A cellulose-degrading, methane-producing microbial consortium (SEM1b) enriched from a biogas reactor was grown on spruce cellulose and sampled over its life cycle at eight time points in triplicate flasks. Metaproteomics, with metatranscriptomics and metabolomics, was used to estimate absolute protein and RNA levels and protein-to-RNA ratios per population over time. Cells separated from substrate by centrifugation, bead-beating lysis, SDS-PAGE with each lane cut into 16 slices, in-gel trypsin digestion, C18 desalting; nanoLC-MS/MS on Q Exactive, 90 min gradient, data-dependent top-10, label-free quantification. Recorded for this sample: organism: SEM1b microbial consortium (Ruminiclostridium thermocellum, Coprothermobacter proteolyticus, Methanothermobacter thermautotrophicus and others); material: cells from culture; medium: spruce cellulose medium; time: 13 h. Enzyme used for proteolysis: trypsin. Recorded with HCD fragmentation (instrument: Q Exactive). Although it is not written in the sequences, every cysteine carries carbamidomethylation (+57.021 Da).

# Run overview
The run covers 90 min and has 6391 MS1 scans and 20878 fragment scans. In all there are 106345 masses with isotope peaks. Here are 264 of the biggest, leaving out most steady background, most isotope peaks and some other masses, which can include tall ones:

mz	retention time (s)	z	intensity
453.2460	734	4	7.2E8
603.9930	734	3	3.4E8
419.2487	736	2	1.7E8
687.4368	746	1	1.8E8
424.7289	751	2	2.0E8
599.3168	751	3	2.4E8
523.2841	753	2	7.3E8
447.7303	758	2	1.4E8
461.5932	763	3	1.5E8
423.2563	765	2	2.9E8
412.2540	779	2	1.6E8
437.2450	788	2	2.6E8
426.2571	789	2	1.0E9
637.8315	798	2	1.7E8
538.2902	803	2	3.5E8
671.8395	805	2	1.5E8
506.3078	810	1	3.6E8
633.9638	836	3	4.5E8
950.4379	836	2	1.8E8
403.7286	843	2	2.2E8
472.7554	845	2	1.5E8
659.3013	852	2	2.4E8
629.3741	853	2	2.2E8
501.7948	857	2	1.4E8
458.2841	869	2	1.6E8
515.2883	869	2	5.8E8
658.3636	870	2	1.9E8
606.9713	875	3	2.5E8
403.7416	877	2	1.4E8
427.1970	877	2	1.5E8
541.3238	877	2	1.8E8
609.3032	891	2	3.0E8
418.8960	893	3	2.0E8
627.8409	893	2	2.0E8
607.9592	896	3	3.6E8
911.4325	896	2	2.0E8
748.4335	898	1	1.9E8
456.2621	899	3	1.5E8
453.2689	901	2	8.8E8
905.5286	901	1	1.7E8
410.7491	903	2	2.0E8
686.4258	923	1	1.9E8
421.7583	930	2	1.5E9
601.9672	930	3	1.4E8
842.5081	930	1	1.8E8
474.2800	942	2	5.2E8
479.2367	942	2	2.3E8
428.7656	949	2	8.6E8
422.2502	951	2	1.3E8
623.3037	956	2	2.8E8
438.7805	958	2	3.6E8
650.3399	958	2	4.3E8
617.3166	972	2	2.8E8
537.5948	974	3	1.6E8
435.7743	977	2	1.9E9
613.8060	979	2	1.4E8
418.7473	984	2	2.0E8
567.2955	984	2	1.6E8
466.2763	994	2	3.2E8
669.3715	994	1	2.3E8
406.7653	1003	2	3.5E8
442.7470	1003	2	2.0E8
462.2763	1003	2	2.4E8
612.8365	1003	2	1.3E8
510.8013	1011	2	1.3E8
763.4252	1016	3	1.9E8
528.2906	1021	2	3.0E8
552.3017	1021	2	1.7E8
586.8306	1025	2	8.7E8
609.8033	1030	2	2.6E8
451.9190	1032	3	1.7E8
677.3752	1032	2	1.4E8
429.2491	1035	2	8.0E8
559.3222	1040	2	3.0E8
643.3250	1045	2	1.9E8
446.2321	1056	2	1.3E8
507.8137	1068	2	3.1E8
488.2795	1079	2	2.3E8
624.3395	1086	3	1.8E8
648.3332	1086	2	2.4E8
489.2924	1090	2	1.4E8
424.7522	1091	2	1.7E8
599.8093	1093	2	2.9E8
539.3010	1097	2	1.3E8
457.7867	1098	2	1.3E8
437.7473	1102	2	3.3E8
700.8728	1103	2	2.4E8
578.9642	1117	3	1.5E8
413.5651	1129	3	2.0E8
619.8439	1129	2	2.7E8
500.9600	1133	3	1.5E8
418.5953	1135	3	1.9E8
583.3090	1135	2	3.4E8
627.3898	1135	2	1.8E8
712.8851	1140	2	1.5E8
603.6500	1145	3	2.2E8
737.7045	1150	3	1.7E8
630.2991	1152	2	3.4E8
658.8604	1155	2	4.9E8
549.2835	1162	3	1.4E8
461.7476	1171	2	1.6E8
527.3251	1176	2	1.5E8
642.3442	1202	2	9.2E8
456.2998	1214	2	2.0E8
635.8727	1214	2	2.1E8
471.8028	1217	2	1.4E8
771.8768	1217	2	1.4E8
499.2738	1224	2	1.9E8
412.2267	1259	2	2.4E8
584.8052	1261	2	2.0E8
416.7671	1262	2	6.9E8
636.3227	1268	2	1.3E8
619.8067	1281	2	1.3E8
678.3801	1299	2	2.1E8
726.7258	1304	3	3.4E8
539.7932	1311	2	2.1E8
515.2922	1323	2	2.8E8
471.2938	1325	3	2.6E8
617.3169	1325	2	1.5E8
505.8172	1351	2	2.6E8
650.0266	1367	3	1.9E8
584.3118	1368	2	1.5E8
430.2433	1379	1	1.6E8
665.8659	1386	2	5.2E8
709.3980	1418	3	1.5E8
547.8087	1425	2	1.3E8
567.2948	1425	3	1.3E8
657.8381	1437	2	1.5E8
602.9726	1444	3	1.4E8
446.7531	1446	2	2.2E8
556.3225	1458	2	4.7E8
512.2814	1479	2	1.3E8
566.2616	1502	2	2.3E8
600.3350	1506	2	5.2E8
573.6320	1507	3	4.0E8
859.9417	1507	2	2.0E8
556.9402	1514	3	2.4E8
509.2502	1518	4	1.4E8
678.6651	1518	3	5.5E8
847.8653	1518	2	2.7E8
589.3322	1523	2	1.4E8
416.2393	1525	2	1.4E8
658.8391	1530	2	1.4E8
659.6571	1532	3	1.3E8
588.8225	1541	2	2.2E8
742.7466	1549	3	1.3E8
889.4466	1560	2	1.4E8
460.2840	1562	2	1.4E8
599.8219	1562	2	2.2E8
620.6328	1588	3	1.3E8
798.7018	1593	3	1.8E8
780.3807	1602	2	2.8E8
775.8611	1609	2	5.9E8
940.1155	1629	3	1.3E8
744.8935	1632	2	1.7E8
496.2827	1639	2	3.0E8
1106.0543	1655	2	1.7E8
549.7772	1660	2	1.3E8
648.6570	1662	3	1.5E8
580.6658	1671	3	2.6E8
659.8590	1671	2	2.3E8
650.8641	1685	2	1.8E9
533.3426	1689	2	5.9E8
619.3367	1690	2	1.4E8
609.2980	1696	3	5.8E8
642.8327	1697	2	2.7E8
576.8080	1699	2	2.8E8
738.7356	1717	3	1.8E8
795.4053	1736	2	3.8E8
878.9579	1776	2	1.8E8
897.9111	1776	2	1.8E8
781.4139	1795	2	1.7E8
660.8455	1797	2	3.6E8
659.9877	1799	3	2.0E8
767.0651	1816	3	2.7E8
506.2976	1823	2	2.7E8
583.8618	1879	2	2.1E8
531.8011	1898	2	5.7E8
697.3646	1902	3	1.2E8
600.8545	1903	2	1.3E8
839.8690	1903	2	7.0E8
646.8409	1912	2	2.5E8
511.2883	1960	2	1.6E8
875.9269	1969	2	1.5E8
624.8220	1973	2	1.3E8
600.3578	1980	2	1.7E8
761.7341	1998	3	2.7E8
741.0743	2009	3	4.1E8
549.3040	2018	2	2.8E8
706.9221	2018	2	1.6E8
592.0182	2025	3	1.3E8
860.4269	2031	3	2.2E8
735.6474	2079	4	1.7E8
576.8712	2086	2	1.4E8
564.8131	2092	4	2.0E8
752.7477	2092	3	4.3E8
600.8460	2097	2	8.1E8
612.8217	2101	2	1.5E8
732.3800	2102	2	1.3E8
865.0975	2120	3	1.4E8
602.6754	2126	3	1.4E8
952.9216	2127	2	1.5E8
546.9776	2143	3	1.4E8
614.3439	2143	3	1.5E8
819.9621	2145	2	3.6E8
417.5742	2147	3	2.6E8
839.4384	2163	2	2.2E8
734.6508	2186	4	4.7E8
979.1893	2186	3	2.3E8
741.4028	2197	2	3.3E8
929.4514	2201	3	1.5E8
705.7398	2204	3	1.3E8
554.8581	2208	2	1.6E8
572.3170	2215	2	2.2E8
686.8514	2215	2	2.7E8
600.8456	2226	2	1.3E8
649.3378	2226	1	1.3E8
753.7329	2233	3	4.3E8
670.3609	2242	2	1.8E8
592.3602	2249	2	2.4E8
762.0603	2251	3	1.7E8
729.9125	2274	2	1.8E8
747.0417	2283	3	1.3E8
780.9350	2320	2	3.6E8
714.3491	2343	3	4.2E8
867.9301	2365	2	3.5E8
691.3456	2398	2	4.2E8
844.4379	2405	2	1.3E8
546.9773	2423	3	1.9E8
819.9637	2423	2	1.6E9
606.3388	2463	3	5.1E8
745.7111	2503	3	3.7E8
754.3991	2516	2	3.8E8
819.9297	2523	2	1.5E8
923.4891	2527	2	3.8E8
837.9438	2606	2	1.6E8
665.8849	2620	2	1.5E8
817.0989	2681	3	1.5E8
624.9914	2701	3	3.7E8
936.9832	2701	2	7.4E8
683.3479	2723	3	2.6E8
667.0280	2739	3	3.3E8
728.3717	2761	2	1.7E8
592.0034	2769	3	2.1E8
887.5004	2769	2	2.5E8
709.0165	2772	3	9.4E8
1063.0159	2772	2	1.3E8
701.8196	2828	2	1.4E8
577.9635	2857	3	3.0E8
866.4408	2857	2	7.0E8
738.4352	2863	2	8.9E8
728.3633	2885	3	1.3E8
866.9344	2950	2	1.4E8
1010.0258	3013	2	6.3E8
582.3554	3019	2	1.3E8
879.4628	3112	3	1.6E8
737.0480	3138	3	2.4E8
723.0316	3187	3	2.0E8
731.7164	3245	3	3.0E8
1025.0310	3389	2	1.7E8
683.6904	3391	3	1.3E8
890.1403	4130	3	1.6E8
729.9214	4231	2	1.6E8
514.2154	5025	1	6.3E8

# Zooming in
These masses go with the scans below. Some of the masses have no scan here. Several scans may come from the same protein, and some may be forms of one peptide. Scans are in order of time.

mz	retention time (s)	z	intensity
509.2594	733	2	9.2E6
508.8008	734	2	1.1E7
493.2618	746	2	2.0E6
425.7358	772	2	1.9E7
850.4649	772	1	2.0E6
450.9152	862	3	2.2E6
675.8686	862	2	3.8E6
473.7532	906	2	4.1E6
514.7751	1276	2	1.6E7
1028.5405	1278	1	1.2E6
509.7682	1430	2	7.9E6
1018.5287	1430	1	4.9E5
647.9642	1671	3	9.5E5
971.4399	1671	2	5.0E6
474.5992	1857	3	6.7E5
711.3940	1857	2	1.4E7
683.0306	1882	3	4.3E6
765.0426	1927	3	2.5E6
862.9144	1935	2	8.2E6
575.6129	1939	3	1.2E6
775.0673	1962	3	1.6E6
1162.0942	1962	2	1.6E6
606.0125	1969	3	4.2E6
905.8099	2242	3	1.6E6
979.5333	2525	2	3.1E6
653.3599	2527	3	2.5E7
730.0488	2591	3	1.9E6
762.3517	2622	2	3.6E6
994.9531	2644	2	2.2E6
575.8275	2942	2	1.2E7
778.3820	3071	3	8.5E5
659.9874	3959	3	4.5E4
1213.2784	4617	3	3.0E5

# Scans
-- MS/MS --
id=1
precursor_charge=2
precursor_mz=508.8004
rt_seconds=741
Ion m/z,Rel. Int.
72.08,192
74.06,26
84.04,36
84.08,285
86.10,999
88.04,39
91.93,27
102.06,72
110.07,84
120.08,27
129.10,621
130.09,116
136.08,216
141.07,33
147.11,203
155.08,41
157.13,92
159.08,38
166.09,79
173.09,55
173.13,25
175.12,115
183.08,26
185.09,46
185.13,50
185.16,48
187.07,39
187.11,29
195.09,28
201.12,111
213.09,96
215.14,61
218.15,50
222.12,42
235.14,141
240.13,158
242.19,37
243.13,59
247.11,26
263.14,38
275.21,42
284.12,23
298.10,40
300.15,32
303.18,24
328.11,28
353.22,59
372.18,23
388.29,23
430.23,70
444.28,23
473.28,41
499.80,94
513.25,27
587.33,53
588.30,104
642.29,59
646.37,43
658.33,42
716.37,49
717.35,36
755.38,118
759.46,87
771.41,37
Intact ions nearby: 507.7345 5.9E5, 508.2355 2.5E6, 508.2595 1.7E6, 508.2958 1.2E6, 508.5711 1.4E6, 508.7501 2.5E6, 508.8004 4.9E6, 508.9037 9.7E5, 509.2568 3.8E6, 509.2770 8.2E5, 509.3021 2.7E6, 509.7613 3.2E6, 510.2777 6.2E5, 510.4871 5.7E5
Peak labels: Imm-L/I at 86.10, y1-18 at 129.10, Imm-K-17 at 84.08, y1 at 147.11, b2-18 at 240.13, y1-17 at 130.09, precursor-18(2+) at 499.80, y6 at 759.46, a1 at 102.06, b3-18 at 353.22, y5 at 646.37, y2 at 275.21, Imm-E-18 at 84.04, y7(2+) at 444.28, internal IEE at 372.18, y3 at 388.29
Peptide matches:
* EKIEELKK, 0.90

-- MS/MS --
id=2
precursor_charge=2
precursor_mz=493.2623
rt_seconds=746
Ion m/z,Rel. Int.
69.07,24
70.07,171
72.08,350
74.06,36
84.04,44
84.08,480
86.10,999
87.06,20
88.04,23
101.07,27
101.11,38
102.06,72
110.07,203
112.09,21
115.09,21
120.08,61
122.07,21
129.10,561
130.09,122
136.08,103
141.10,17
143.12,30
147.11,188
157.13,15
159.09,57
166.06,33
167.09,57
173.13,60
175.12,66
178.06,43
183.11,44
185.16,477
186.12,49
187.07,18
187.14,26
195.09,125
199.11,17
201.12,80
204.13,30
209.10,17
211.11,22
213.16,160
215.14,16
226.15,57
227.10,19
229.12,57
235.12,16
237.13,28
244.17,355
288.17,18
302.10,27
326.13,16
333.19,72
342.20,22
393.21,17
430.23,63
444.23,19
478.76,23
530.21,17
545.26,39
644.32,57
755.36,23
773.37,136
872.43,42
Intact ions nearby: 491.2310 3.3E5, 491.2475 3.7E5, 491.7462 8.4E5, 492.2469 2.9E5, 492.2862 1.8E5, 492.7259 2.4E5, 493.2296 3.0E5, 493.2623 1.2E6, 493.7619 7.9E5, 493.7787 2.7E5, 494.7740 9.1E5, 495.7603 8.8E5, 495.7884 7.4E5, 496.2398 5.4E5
Peak labels: Imm-L/I at 86.10, y1-18 at 129.10, Imm-K-17 at 84.08, a2 at 185.16, y2 at 244.17, Imm-V at 72.08, y1 at 147.11, Imm-P at 70.07, b2 at 213.16, y7 at 773.37, y1-17 at 130.09, internal VE-28 at 201.12, Imm-E at 102.06, y4 at 430.23, internal VE at 229.12, y2-18 at 226.15, y6 at 644.32, Imm-E-18 at 84.04, y8 at 872.43, y5 at 545.26, Imm-K at 101.11, internal DGE at 302.10, y7-18 at 755.36, Imm-D at 88.04, internal VE-18 at 211.11, b3 at 342.20, internal EP at 227.10, internal GE at 187.07, internal EP-28 at 199.11
Peptide matches:
* IVEVDGEPK, 0.99

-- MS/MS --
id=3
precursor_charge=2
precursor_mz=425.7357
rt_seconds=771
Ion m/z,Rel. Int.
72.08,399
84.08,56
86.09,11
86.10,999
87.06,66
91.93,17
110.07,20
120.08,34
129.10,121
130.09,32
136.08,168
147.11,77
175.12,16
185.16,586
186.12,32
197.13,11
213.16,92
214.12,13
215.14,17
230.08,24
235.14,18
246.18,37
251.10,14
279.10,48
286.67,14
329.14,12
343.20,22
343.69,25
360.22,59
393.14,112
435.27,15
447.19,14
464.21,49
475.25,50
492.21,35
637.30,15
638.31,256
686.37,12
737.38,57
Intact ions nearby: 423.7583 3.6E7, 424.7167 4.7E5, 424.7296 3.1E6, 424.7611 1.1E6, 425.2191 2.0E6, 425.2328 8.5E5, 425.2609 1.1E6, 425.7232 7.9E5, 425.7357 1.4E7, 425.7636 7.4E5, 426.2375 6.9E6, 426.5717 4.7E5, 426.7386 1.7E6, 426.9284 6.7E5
Peak labels: Imm-L/I at 86.10, a2 at 185.16, Imm-V at 72.08, y5 at 638.31, Imm-Y at 136.08, y1-18 at 129.10, internal YDN at 393.14, b2 at 213.16, y1 at 147.11, Imm-N at 87.06, y3 at 360.22, y6 at 737.38, Imm-K-17 at 84.08, y4 at 475.25, internal YD at 279.10, y2 at 246.18, internal VYDN at 492.21, y1-17 at 130.09, internal NV-28 at 186.12, internal DN at 230.08, y3-17 at 343.20, internal YD-28 at 251.10, internal NV at 214.12, internal DNV at 329.14
Peptide matches:
* LVYDNVK, 0.99

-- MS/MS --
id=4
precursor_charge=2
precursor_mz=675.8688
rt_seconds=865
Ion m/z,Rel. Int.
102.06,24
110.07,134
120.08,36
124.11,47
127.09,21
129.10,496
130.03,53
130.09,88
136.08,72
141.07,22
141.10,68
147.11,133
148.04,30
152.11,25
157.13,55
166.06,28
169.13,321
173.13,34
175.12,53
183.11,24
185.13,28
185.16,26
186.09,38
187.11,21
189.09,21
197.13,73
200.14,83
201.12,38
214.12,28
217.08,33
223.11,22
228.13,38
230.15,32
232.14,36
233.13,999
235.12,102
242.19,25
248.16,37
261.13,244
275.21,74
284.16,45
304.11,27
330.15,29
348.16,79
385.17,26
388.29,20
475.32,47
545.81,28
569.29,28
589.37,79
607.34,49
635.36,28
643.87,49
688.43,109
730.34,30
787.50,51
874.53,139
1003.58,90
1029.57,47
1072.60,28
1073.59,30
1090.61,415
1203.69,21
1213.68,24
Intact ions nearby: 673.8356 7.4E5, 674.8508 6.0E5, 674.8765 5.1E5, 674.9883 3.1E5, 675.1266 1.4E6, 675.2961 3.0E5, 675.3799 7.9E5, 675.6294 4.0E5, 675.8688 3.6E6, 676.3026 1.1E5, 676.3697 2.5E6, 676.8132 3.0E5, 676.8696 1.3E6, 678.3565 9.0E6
Peak labels: a2 at 233.13, y1-18 at 129.10, y10 at 1090.61, b2 at 261.13, y8 at 874.53, y1 at 147.11, y6 at 688.43, y9 at 1003.58, y1-17 at 130.09, y5 at 589.37, b3 at 348.16, y2 at 275.21, b2-64 at 197.13, y7 at 787.50, precursor-64(2+) at 643.87, y4 at 475.32, b3-64 at 284.16, internal IS at 201.12, internal IS-28 at 173.13, internal SE at 217.08, b3-18 at 330.15, internal VN at 214.12, y10-18 at 1072.60, y10(2+) at 545.81, internal SES at 304.11, internal LK at 242.19, internal IS-18 at 183.11, Imm-E at 102.06, internal SE-28 at 189.09, y11 at 1203.69, internal SV at 187.11, y3 at 388.29
Peptide matches:
* M(+15.99)ISESVVNSLKK, 0.99

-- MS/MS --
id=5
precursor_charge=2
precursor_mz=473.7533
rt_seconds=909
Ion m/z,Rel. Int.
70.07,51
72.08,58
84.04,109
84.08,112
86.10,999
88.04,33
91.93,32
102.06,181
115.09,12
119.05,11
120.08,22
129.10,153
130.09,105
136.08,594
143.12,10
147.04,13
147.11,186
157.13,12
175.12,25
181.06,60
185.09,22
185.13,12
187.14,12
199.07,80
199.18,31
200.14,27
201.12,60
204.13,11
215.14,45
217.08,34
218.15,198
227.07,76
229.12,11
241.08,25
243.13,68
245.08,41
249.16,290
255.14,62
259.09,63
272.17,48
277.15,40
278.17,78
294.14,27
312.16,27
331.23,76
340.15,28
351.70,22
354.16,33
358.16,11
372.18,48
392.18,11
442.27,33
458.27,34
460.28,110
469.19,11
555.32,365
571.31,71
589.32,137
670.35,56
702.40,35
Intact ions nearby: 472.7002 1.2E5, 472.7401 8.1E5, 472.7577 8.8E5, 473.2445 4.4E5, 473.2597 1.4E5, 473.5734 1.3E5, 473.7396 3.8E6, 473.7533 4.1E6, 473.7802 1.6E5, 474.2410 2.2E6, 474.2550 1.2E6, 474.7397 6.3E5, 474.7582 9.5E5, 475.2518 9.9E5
Peak labels: Imm-L/I at 86.10, Imm-Y at 136.08, y5 at 555.32, a2 at 249.16, y5(2+) at 278.17, y2-17 at 255.14, internal LD-28 at 201.12, Imm-V at 72.08, y6 at 670.35, Imm-P at 70.07, y2 at 272.17, b2 at 277.15, y4 at 458.27, Imm-D at 88.04, y1 at 175.12, internal PS at 185.09, b3 at 392.18, internal LD at 229.12
Peptide matches:
* YLDPSVPR, 0.95
Looks chimeric with: EDIEELAK (2+, m/z 473.74): y1 at 147.11, y2 at 218.15, b2 at 245.08, y3 at 331.23, b3 at 358.16, y4 at 460.28, y5 at 589.32, y6 at 702.40

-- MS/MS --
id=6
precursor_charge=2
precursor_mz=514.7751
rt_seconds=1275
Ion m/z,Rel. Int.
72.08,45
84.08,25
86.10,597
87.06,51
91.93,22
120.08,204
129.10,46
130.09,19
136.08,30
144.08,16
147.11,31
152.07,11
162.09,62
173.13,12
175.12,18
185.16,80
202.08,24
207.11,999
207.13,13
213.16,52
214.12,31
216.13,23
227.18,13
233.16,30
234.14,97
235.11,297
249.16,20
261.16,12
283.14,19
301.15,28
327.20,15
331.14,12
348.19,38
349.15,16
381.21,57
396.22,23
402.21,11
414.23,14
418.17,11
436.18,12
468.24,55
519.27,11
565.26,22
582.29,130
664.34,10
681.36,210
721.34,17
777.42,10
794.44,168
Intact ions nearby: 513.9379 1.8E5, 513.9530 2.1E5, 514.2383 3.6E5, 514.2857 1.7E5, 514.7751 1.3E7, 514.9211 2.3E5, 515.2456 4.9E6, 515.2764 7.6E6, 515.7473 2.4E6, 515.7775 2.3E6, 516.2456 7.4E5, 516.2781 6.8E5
Peak labels: a2 at 207.11, Imm-L/I at 86.10, b2 at 235.11, y6 at 681.36, Imm-F at 120.08, y7 at 794.44, y5 at 582.29, y2 at 234.14, internal IV-28 at 185.16, y3 at 381.21, y4 at 468.24, internal IV at 213.16, Imm-N at 87.06, y1-18 at 129.10, Imm-V at 72.08, b3 at 348.19, y1 at 147.11, internal VN at 214.12, internal FI-28 at 233.16, internal VNS at 301.15, Imm-K-17 at 84.08, internal NS at 202.08, y2-18 at 216.13, y5-17 at 565.26, y1-17 at 130.09, internal VNS-18 at 283.14, internal NSF at 349.15, internal IVN at 327.20, internal IVNS at 414.23, internal NSF-18 at 331.14, internal FI at 261.16, internal NSFS at 436.18, y6-17 at 664.34, y7-17 at 777.42
Peptide matches:
* SFIVNSFSK, 0.99

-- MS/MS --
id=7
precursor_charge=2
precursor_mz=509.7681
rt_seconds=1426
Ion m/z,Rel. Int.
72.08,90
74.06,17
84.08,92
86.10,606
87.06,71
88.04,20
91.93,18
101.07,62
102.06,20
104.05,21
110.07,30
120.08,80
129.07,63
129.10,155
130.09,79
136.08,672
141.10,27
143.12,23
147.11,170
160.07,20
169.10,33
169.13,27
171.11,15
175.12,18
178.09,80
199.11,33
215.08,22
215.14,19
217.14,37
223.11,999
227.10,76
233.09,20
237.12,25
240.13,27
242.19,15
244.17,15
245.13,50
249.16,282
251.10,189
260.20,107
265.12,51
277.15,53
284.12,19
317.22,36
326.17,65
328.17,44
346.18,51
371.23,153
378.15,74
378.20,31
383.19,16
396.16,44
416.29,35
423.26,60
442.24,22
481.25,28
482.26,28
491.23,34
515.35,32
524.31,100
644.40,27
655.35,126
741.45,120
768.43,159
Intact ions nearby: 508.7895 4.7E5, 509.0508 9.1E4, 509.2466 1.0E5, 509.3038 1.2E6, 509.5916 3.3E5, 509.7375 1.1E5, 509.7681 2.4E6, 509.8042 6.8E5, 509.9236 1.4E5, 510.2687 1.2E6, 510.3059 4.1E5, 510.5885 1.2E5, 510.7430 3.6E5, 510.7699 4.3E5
Peak labels: a2 at 223.11, Imm-Y at 136.08, Imm-L/I at 86.10, internal YI-28 at 249.16, b2 at 251.10, y1 at 147.11, y6 at 768.43, y1-18 at 129.10, y5 at 655.35, y2 at 260.20, y4 at 524.31, Imm-K-17 at 84.08, y1-17 at 130.09, internal MTY-18 at 378.15, y3 at 423.26, internal YI at 277.15, b3-18 at 346.18, internal TY at 265.12, internal IM at 245.13, internal MTY at 396.16, internal IM-28 at 217.14, internal TYL at 378.20, internal TY-28 at 237.12, Imm-M at 104.05, b2-18 at 233.09, Imm-T at 74.06, y2-18 at 242.19
Peptide matches:
* SYIMTYLK, 0.99

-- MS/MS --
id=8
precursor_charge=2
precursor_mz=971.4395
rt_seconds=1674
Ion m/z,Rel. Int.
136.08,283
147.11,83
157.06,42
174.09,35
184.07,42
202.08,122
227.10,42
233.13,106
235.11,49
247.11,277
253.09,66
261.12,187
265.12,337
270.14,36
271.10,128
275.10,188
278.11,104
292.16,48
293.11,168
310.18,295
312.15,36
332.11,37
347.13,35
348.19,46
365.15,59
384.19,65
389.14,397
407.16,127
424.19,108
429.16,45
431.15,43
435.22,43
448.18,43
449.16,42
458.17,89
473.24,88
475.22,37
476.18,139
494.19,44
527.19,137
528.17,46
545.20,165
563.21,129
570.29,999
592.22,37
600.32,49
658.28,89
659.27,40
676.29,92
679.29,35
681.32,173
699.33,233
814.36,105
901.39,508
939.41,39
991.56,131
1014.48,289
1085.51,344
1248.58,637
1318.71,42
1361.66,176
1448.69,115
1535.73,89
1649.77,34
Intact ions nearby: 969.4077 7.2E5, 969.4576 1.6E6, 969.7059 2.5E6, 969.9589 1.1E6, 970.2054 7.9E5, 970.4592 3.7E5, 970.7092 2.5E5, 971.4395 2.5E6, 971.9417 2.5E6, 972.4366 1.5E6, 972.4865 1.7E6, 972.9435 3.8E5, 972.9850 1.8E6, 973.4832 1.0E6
Peak labels: y4 at 570.29, y10 at 1248.58, y7 at 901.39, b3-18 at 389.14, y9 at 1085.51, a2 at 265.12, y2 at 310.18, y8 at 1014.48, Imm-Y at 136.08, y5 at 699.33, b2-18 at 275.10, internal PY at 261.12, y11 at 1361.66, b2 at 293.11, b4-18 at 476.18, b5-18 at 563.21, b3 at 407.16, internal NS at 202.08, y12 at 1448.69, internal PYY at 424.19, internal PY-28 at 233.13, y6 at 814.36, internal YN at 278.11, b6-18 at 676.29, y13 at 1535.73, y3 at 473.24, y1 at 147.11, internal YNS at 365.15, internal YA at 235.11, y2-18 at 292.16, internal IYA at 348.19, internal SDEP at 429.16, b4 at 494.19, internal SIYA at 435.22, internal EP at 227.10, internal NS-18 at 184.07, internal SDE at 332.11, internal YNS-18 at 347.13, internal NS-28 at 174.09, y14 at 1649.77
Peptide matches:
* EYNSSIYAISDEPYYK, 0.99

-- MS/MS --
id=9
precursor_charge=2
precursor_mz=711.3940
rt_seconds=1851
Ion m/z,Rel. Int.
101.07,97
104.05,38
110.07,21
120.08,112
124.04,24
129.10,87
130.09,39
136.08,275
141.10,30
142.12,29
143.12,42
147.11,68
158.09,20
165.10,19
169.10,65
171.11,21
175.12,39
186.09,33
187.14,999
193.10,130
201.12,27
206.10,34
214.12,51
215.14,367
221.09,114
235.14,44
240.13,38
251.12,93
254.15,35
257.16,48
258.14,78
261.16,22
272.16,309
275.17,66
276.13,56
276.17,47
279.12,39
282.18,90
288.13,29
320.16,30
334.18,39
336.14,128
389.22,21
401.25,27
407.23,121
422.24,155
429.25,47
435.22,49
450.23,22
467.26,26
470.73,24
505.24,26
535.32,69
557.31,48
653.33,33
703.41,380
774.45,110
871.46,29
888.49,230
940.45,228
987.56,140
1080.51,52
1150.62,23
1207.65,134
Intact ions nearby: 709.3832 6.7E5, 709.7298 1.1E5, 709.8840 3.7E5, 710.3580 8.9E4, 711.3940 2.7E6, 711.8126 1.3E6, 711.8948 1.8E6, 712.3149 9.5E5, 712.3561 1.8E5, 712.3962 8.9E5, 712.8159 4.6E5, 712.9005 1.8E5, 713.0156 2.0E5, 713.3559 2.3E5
Peak labels: a2 at 187.14, y6 at 703.41, b2 at 215.14, b3 at 272.16, Imm-Y at 136.08, y8 at 888.49, y3 at 422.24, y9 at 987.56, y11 at 1207.65, internal GY-28 at 193.10, a4 at 407.23, internal GY at 221.09, Imm-F at 120.08, y7 at 774.45, Imm-Q at 101.07, internal PAL at 282.18, y1-18 at 129.10, y2-17 at 258.14, y4 at 535.32, y1 at 147.11, y2 at 275.17, internal AP at 169.10, internal FQ at 276.13, internal VN at 214.12, b4 at 435.22, internal PALFQ at 557.31, y2-18 at 257.16, internal PALF at 429.25, internal LG-28 at 143.12, internal LGY at 334.18, y1-17 at 130.09, internal APA at 240.13, b3-18 at 254.15, internal NA at 186.09, internal GYV at 320.16, internal AP-28 at 141.10, y8-17 at 871.46, y10 at 1150.62, internal LF at 261.16, internal LFQ at 389.22, internal LG at 171.11, internal NA-28 at 158.09
Peptide matches:
* TLGYVNAPALFQK, 0.99

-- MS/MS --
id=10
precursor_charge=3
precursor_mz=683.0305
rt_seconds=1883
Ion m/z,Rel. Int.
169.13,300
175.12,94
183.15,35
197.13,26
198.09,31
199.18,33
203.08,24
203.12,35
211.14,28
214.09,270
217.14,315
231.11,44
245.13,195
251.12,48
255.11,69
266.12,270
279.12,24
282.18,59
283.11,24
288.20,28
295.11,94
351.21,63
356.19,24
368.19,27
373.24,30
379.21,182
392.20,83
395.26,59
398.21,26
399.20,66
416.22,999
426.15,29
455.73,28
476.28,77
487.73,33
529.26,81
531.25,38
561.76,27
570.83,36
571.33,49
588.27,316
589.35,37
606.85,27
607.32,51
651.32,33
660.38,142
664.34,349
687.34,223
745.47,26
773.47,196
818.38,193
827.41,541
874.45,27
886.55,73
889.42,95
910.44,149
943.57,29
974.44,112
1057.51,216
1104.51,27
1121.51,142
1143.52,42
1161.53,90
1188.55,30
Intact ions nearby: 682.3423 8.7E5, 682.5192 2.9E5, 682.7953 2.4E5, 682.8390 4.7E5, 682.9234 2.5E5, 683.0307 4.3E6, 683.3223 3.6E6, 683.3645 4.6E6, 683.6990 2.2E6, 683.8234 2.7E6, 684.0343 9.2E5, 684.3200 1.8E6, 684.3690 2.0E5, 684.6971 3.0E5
Peak labels: y4 at 416.22, y6 at 588.27, b3 at 266.12, y1 at 175.12, y4-17 at 399.20, internal PIA at 282.18, internal PIAL at 395.26, y5 at 531.25, y4-18 at 398.21
Peptide matches:
* AGHVPIALLGGGTAMIGDPSGR, 0.60

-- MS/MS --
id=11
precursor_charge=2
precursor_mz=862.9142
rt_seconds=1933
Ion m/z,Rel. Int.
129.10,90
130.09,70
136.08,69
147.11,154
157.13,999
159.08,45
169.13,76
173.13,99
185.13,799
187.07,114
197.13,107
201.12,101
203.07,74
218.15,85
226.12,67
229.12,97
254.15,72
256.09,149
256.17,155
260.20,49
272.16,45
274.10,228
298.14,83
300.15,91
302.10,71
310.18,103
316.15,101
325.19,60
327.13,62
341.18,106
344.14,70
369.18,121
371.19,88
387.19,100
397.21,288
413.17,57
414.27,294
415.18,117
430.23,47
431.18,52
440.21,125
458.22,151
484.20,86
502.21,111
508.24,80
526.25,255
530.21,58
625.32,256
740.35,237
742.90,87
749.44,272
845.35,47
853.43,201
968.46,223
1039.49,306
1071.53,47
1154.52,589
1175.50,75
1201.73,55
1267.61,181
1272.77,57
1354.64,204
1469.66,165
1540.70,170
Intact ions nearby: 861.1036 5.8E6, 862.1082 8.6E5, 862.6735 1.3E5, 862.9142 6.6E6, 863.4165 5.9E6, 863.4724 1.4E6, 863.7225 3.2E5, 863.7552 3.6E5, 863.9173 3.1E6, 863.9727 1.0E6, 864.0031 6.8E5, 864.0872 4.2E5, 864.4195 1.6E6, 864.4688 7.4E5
Peak labels: a2 at 157.13, b2 at 185.13, y10 at 1154.52, y9 at 1039.49, y3 at 397.21, y5 at 625.32, y4 at 526.25, y6 at 740.35, internal ADS at 274.10, y8 at 968.46, y12 at 1354.64, y7 at 853.43, y11 at 1267.61, y14 at 1540.70, y13 at 1469.66, b3 at 256.17, y1 at 147.11, b5 at 458.22, internal ADS-18 at 256.09, b5-18 at 440.21, internal LDAD at 415.18, internal AD at 187.07, y2 at 310.18, internal SL at 201.12, internal DSL at 316.15, internal IADS at 387.19, internal SL-28 at 173.13, internal LD at 229.12, internal IAD at 300.15, y1-18 at 129.10, b4 at 371.19, internal DSL-18 at 298.14, y4-18 at 508.24, internal DS at 203.07, internal DAD at 302.10, y1-17 at 130.09, internal DID at 344.14, Imm-Y at 136.08, internal DSLD at 431.18, a5 at 430.23, internal AD-28 at 159.08
Peptide matches:
* AIADSLDADIDVESYK, 0.99

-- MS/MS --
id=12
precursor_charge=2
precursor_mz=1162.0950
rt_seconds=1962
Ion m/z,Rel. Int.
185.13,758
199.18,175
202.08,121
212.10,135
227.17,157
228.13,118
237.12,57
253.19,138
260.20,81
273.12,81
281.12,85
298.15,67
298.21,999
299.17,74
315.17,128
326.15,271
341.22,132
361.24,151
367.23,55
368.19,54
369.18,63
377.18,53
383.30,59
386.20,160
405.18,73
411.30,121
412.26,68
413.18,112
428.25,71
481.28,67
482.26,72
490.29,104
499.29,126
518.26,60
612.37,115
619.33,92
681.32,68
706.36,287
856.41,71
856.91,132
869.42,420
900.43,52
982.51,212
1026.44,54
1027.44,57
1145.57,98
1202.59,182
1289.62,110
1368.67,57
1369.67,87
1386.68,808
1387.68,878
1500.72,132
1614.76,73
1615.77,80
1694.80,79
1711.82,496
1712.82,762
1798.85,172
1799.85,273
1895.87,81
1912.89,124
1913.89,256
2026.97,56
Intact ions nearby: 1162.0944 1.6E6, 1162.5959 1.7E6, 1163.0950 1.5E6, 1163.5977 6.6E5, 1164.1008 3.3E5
Peak labels: b3 at 298.21, y12 13C at 1387.68, y12 at 1386.68, y15 13C at 1712.82, b2 at 185.13, y15 at 1711.82, y7 at 869.42, y6 at 706.36, y16 13C at 1799.85, internal PNN at 326.15, y17 13C at 1913.89, y8 at 982.51, y10 at 1202.59, internal II-28 at 199.18, y16 at 1798.85, internal II at 227.17, y3 at 361.24, internal PN at 212.10, internal IIN at 341.22, y15(2+) 13C at 856.91, y13 at 1500.72, internal INS at 315.17, y17 at 1912.89, internal NS at 202.08, b4 at 411.30, internal IN at 228.13, b6 at 612.37, internal NSPN at 413.18, y11 at 1289.62, y4 at 490.29, y9 at 1145.57, y5 at 619.33, y12-18 13C at 1369.67, y17-17 at 1895.87, y2 at 260.20, y14 13C at 1615.77, y15-17 at 1694.80, y14 at 1614.76, internal PSGY at 405.18, internal IINS at 428.25, y15(2+) at 856.41, internal PSGYIY at 681.32, internal PSGYI at 518.26, a4 at 383.30, y12-18 at 1368.67
Peptide matches:
* AIIINSPNNPSGYIYSEETLK, 0.99

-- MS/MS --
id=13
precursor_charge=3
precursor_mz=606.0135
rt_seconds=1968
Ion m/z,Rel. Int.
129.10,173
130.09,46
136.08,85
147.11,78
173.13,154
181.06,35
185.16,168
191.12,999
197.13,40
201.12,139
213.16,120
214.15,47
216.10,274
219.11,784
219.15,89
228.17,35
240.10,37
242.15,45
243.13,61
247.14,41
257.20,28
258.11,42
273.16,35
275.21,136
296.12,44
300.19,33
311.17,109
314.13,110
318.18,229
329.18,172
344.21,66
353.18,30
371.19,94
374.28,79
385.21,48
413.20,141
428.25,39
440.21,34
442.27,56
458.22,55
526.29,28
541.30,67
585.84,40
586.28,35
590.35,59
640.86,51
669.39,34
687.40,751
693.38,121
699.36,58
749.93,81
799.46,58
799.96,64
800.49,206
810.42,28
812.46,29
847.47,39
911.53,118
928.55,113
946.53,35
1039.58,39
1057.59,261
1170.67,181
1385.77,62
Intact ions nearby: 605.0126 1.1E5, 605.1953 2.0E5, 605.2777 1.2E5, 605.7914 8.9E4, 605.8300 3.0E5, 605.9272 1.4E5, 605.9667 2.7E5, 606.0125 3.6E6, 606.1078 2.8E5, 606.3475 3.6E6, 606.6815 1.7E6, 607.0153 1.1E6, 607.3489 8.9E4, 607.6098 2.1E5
Peak labels: a2 at 191.12, b2 at 219.11, y6 at 687.40, internal SQ at 216.10, y9 at 1057.59, b3 at 318.18, y7 at 800.49, y10 at 1170.67, y1-18 at 129.10, internal LSQ at 329.18, internal VL-28 at 185.16, internal LS-28 at 173.13, internal PSEV at 413.20, internal LS at 201.12, y2 at 275.21, y12(2+) at 693.38, internal VL at 213.16, y8 at 928.55, internal PSE at 314.13, internal LSQ-18 at 311.17, internal QLE at 371.19, internal FV-28 at 219.15, y13(2+) at 749.93, y3 at 374.28, y1 at 147.11, internal PSEVK at 541.30, y6(2+) at 344.21, y14(2+) 13C at 799.96, y12 at 1385.77, internal LE at 243.13, y5 at 590.35, y14(2+) at 799.46, internal LSQL at 442.27, internal SQLE at 458.22, y11-18(2+) at 640.86, internal QL-28 at 214.15, y1-17 at 130.09, internal QL at 242.15, internal PSE-18 at 296.12, internal EQ at 258.11, internal FV at 247.14, y10(2+) at 585.84, y9-18 at 1039.58, internal VLSQ at 428.25, internal EQ-18 at 240.10, internal VK at 228.17, y6-18 at 669.39, internal VLS at 300.19, internal QLE-18 at 353.18, y2-18 at 257.20
Peptide matches:
* AFVLSQLEQLPSEVKK, 0.99

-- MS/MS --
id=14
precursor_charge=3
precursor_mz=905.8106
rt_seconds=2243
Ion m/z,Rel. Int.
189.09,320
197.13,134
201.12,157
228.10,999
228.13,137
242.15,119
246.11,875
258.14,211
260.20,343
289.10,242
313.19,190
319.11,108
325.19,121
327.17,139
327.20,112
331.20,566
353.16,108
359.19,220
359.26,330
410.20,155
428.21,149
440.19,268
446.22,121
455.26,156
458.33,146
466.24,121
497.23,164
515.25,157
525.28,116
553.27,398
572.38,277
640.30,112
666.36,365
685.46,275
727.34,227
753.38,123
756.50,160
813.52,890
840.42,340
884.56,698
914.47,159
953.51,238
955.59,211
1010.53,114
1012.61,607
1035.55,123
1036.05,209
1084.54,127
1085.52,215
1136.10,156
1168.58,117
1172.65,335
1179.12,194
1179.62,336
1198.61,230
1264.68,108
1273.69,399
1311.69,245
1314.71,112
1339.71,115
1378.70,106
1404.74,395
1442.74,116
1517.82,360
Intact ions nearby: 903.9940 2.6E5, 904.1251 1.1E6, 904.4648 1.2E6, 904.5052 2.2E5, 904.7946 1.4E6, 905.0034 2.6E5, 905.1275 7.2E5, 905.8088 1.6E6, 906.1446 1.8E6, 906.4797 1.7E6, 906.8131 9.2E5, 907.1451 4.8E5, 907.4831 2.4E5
Peak labels: b3-18 at 228.10, y8 at 813.52, b3 at 246.11, y9 at 884.56, y11 at 1012.61, a4 at 331.20, y13 at 1273.69, y14 at 1404.74, y15 at 1517.82, y2 at 260.20, y23(2+) 13C at 1179.62, y12 at 1172.65, y3 at 359.26, b2 at 189.09, y5 at 572.38, y6 at 685.46, internal SSQH at 440.19, b13 at 1311.69, internal CGA at 289.10, b12 at 1198.61, b4 at 359.19, b11 at 1085.52, y10 at 955.59, internal SGL at 258.14, y20(2+) 13C at 1036.05, y23(2+) at 1179.12, internal NVV at 313.19, y7 at 756.50, internal LS at 201.12, b6-18 at 515.25, b5-18 at 428.21, y4 at 458.33, internal LN at 228.13, y20(2+) at 1035.55, b5 at 446.22, internal SQHI at 466.24, internal GAL at 242.15, b14 at 1442.74, internal LNV at 327.20, internal SQH at 353.16, internal TCG at 319.11
Peptide matches:
* TSGLSSISSQHIIMTCGAAGALNVVLK, 0.99

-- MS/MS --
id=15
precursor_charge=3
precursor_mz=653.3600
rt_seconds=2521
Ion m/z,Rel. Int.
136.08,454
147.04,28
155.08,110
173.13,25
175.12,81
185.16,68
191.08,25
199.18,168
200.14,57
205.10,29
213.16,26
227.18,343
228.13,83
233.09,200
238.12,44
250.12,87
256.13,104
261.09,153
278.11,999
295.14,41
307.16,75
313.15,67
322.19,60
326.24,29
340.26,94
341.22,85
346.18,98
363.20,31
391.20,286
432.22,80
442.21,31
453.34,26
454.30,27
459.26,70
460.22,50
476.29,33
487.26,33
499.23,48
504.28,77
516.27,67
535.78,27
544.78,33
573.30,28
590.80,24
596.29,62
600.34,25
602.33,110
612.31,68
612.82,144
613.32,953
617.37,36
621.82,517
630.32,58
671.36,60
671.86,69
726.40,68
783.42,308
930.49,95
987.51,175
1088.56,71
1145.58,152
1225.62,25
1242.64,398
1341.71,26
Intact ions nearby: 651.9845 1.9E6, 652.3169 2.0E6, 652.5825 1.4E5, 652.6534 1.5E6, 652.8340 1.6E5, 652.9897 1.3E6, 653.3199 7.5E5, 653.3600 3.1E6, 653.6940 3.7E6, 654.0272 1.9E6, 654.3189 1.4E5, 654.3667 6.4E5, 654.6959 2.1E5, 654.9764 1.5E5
Peak labels: b2 at 278.11, y5 at 613.32, y12(2+) at 621.82, Imm-Y at 136.08, y12 at 1242.64, internal IL at 227.18, y7 at 783.42, b3 at 391.20, y9 at 987.51, internal IL-28 at 199.18, b2-17 at 261.09, y11 at 1145.58, y12-18(2+) at 612.82, internal PG at 155.08, internal PGT at 256.13, y8 at 930.49, internal ILL at 340.26, a2 at 250.12, internal NIL at 341.22, internal NI at 228.13, y1 at 175.12, b4 at 504.28, y5(2+) at 307.16, y10 at 1088.56, y13(2+) 13C at 671.86, y6 at 726.40, internal LV-28 at 185.16, y4 at 516.27, internal PGTG at 313.15, y5-17 at 596.29, y2 at 322.19, y13(2+) at 671.36, internal NI-28 at 200.14, internal PGTGF at 460.22, internal PGT-18 at 238.12, b5 at 617.37, b4-17 at 487.26, a4 at 476.29, y10(2+) at 544.78, a3 at 363.20, internal LLV at 326.24, internal GF at 205.10, y11(2+) at 573.30, internal NILL at 454.30, y10-18(2+) at 535.78, internal LV at 213.16, y13 at 1341.71, b5-17 at 600.34
Peptide matches:
* YNILLVPGTGFGLPGHFR, 0.99

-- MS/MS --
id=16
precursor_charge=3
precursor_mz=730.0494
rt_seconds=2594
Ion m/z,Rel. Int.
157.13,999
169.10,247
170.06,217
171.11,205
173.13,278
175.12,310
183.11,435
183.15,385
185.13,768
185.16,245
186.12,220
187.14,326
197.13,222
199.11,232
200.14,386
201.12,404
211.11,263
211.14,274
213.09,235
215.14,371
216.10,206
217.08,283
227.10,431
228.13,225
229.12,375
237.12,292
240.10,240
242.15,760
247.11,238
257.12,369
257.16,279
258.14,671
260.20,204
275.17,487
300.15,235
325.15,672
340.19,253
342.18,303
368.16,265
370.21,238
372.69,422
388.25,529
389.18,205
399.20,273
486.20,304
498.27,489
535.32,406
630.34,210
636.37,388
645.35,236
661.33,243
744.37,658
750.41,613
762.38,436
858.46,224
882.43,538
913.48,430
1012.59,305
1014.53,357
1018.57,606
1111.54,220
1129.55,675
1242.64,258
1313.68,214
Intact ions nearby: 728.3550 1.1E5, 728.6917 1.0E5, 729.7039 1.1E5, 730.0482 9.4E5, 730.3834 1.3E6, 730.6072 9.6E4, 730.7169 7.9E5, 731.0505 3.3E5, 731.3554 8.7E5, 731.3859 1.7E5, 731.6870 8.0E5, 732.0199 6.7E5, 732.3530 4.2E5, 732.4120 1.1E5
Peak labels: none made
Peptide matches: unidentified

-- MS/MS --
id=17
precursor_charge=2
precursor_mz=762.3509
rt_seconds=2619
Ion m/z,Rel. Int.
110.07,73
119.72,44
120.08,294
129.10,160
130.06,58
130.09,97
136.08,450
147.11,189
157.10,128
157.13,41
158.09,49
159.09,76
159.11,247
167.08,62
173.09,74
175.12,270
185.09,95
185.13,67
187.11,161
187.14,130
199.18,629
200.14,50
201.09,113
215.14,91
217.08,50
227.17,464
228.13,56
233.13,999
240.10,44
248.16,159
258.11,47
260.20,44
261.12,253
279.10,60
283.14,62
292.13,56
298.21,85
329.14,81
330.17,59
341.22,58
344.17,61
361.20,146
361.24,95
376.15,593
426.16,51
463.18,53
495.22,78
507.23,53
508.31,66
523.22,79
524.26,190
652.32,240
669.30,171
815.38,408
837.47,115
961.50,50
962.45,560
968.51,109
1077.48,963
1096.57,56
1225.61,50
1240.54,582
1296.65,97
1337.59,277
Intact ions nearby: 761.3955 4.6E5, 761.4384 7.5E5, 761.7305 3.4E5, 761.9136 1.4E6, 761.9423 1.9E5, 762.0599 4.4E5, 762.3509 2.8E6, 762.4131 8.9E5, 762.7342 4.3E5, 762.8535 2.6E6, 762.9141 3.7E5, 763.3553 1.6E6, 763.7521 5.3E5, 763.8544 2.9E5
Peak labels: internal PY-28 at 233.13, y7 at 1077.48, internal PYD at 376.15, y8 at 1240.54, y6 at 962.45, Imm-Y at 136.08, y5 at 815.38, Imm-F at 120.08, y9 at 1337.59, y1 at 175.12, internal PY at 261.12, a2 at 159.11, y4 at 652.32, y3 at 524.26, y9(2+) at 669.30, b2 at 187.11, y2 at 361.20, internal SP-28 at 157.10, internal SP at 185.09, internal PYDF at 523.22, Imm-W at 159.09, internal SP-18 at 167.08, y2-17 at 344.17, internal YD at 279.10, internal YQ at 292.13, y3-17 at 507.23, internal SPYD at 463.18, internal YDF at 426.16, y1-17 at 158.09
Peptide matches:
* VSPYDFYQYWR, 0.99
Looks chimeric with: LLAEQMSELFITK (2+, m/z 761.91): y1 at 147.11, b2 at 227.17, y2 at 248.16, b3 at 298.21, y3 at 361.24, y4 at 508.31, y7 at 837.47, y8 at 968.51, y9 at 1096.57, y10 at 1225.61, y11 at 1296.65

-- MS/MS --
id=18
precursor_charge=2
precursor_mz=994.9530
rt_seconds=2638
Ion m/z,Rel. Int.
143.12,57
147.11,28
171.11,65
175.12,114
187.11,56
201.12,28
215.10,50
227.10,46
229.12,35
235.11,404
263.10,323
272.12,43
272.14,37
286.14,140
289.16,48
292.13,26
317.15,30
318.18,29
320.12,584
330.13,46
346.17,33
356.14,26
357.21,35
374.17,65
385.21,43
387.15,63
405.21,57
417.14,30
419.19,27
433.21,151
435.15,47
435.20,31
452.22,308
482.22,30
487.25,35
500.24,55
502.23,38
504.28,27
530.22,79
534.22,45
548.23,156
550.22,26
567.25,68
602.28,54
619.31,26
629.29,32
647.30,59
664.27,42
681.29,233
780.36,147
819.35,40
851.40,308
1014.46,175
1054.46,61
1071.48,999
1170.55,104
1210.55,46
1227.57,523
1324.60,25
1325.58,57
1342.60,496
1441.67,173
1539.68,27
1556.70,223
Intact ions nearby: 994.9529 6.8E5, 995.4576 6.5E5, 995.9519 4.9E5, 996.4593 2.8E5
Peak labels: y9 at 1071.48, b3 at 320.12, y11 at 1227.57, y12 at 1342.60, a2 at 235.11, b2 at 263.10, y7 at 851.40, y3 at 452.22, y5 at 681.29, y14 at 1556.70, y8 at 1014.46, y13 at 1441.67, b5 at 548.23, b4 at 433.21, y6 at 780.36, internal GLD at 286.14, y1 at 175.12, y10 at 1170.55, b5-18 at 530.22, y4 at 567.25, internal GL at 171.11, internal DVDG at 387.15, y9-17 at 1054.46, b6 at 647.30, internal GL-28 at 143.12, a4 at 405.21, y12-17 at 1325.58, internal DV-28 at 187.11, internal DV at 215.10, y2 at 289.16, internal DVD at 330.13, y11-17 at 1210.55, internal GLDV at 385.21, internal VDG at 272.12, y5-17 at 664.27, b8 at 819.35, y2-17 at 272.14, internal LD at 229.12, b6-18 at 629.29, y3-17 at 435.20, internal FGL at 318.18, internal LD-28 at 201.12, y14-17 at 1539.68, a3 at 292.13, a6 at 619.31, y4-17 at 550.22
Peptide matches:
* DFGLDVDGVGYAVNDYNR, 0.75

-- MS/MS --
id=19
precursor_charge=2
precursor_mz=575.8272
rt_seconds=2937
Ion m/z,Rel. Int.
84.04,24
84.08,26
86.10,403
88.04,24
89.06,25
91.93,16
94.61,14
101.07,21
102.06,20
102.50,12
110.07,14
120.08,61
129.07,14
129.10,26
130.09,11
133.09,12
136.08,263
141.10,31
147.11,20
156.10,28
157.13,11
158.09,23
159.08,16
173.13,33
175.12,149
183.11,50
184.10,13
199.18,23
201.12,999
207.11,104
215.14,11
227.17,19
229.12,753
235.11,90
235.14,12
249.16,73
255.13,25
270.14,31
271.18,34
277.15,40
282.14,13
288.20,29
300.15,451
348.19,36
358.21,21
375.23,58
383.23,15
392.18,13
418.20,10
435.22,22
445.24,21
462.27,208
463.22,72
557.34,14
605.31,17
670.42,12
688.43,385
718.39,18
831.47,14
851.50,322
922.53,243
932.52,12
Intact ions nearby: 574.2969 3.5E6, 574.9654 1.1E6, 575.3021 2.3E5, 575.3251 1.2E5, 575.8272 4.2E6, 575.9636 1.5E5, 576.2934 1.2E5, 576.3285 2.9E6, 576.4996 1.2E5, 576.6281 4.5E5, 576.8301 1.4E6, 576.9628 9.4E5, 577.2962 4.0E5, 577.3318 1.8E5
Peak labels: a2 at 201.12, b2 at 229.12, b3 at 300.15, Imm-L/I at 86.10, y6 at 688.43, y7 at 851.50, Imm-Y at 136.08, y8 at 922.53, y4 at 462.27, y1 at 175.12, internal AY-28 at 207.11, internal AY at 235.11, internal YI-28 at 249.16, b4 at 463.22, y3 at 375.23, internal YI at 277.15, internal LAY at 348.19, y2-17 at 271.18, y2 at 288.20, a1 at 88.04, internal IL-28 at 199.18, y1-17 at 158.09, a4 at 435.22, y3-17 at 358.21, y4-17 at 445.24, internal IL at 227.17, y5-18 at 557.34, b3-18 at 282.14, y6-18 at 670.42
Peptide matches:
* DLAYILSSIR, 0.99

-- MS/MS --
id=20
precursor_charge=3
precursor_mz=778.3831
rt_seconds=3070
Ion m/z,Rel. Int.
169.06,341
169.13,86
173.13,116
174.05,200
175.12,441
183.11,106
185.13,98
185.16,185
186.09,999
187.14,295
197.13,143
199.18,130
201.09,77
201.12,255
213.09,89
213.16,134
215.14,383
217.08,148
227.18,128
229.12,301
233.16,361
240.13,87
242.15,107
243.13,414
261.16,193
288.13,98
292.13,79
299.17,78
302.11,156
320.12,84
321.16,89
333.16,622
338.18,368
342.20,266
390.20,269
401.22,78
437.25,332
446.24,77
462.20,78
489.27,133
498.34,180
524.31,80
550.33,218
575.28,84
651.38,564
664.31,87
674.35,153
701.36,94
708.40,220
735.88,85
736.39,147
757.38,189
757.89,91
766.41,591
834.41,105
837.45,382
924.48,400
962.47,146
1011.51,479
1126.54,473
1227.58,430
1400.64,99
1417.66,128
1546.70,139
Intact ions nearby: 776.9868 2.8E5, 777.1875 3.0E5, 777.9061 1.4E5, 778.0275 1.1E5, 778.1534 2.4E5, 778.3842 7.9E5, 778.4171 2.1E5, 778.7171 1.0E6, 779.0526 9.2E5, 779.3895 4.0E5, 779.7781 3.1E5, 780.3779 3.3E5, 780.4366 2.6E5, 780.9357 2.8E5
Peak labels: b2 at 186.09, b3 at 333.16, y6 at 766.41, y5 at 651.38, y9 at 1011.51, y10 at 1126.54, y1 at 175.12, y11 at 1227.58, internal IE at 243.13, y8 at 924.48, internal TI at 215.14, y7 at 837.45, y2 at 338.18, internal FI-28 at 233.16, b2-17 at 169.06, y3 at 437.25, internal EV at 229.12, internal TI-28 at 187.14, internal FIE at 390.20, internal IEV at 342.20, internal EV-28 at 201.12, y4 at 550.33, internal FI at 261.16, internal VI-28 at 185.16, internal EW(+3.99)-18 at 302.11, b6 at 674.35, internal TD at 217.08, internal TI-18 at 197.13, y13 at 1546.70, internal VI at 213.16, internal FIEV at 489.27, y12 at 1417.66, y12-17 at 1400.64, y2-17 at 321.16, internal EW(+3.99) at 320.12, b5 at 575.28, internal W(+3.99)T at 292.13, b4 at 446.24
Peptide matches:
* GQFIEVIEW(+3.99)TDSSADTIVYR, 0.90

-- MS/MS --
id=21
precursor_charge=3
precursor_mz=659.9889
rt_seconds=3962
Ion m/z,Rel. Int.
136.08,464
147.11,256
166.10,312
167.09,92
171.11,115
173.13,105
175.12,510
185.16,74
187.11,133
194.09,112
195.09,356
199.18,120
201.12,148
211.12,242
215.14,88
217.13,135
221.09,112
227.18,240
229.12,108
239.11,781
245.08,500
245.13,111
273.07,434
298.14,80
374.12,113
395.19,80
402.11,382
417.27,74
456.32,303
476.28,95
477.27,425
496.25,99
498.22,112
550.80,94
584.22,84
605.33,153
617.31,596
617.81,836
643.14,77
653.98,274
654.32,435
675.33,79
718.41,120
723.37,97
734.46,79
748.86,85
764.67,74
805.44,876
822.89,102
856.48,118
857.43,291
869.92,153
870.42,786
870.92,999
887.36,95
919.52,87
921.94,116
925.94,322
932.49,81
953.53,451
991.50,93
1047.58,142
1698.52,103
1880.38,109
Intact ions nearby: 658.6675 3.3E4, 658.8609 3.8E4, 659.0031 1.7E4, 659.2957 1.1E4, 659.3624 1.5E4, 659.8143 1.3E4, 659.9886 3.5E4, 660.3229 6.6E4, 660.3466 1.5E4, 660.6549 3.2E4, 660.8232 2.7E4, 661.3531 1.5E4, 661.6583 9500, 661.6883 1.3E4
Peak labels: none made
Peptide matches: unknown

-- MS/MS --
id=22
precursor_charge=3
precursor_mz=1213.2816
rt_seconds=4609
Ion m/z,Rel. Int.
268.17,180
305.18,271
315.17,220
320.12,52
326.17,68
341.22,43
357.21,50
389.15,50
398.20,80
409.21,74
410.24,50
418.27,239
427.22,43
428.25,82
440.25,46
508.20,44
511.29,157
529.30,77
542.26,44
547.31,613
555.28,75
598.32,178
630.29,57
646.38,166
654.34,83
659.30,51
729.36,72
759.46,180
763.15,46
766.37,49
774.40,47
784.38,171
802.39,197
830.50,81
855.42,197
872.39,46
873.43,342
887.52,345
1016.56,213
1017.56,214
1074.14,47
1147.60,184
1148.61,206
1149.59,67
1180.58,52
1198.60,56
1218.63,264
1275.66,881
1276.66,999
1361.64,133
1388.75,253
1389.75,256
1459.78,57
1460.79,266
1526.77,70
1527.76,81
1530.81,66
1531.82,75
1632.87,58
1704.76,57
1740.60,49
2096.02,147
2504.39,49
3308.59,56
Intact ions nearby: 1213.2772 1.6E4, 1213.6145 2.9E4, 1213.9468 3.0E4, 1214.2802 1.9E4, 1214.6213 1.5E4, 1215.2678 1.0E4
Peak labels: none made
Peptide matches: unidentified

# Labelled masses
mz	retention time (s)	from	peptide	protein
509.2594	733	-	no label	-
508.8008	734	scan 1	EKIEELKK	-
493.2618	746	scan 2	IVEVDGEPK	pncB
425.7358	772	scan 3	LVYDNVK	Aminotransferase (A3DCY7)
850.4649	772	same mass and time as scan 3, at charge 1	LVYDNVK	Aminotransferase (A3DCY7)
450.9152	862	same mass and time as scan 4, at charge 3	M(+15.99)ISESVVNSLKK	Aminotransferase (A3DCY7)
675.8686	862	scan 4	M(+15.99)ISESVVNSLKK	Aminotransferase (A3DCY7)
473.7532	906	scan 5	YLDPSVPR	pncB
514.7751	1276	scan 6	SFIVNSFSK	Aminotransferase (A3DCY7)
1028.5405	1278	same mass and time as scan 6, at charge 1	SFIVNSFSK	Aminotransferase (A3DCY7)
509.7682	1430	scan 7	SYIMTYLK	Membrane protease subunit, stomatin/prohibitin family, contains C-terminal Zn-ribbon domain (A3DG98)
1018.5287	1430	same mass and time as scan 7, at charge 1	SYIMTYLK	Membrane protease subunit, stomatin/prohibitin family, contains C-terminal Zn-ribbon domain (A3DG98)
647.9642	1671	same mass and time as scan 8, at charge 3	EYNSSIYAISDEPYYK	Aminotransferase (A3DCY7)
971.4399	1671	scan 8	EYNSSIYAISDEPYYK	Aminotransferase (A3DCY7)
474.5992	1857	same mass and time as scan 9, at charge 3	TLGYVNAPALFQK	Aminotransferase (A3DCY7)
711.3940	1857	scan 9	TLGYVNAPALFQK	Aminotransferase (A3DCY7)
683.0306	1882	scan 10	AGHVPIALLGGGTAMIGDPSGR (uncertain)	tyrS, if the peptide is right
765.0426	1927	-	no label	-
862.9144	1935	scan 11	AIADSLDADIDVESYK	Aminotransferase (A3DCY7)
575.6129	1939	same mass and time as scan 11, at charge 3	AIADSLDADIDVESYK	Aminotransferase (A3DCY7)
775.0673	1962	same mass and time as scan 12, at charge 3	AIIINSPNNPSGYIYSEETLK	Aminotransferase (A3DCY7)
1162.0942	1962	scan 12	AIIINSPNNPSGYIYSEETLK	Aminotransferase (A3DCY7)
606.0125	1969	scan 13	AFVLSQLEQLPSEVKK	pncB
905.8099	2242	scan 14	TSGLSSISSQHIIMTCGAAGALNVVLK	Aminotransferase (A3DCY7)
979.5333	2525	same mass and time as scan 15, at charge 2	YNILLVPGTGFGLPGHFR	Aminotransferase (A3DCY7)
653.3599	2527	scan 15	YNILLVPGTGFGLPGHFR	Aminotransferase (A3DCY7)
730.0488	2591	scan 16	no label	-
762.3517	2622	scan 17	VSPYDFYQYWR	tyrS
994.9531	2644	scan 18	DFGLDVDGVGYAVNDYNR (uncertain)	-
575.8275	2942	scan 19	DLAYILSSIR	pncB
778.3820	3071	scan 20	GQFIEVIEW(+3.99)TDSSADTIVYR	Membrane protease subunit, stomatin/prohibitin family, contains C-terminal Zn-ribbon domain (A3DG98)
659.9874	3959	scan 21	no label	-
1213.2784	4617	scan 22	no label	-

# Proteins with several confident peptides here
- Scans 2, 5, 13 and 19: 4 peptides of nicotinate phosphoribosyltransferase (pncB, B5Y9D9, Coprothermobacter proteolyticus). These scans cover residues 199-206, 240-249, 301-309 and 365-380 of its 395 residues.
- Scans 3, 4, 6, 8, 9, 11, 12, 14 and 15: 9 peptides of Aminotransferase (Cthe_0580, A3DCY7, Acetivibrio thermocellus). These scans cover residues 1-12, 89-115, 172-192, 204-226, 237-245, 279-307 and 352-369 of its 397 residues.
- Scans 7 and 20: 2 peptides of Membrane protease subunit, stomatin/prohibitin family, contains C-terminal Zn-ribbon domain (Cthe_1756, A3DG98, Acetivibrio thermocellus). These scans cover residues 9-28 and 164-171 of its 388 residues.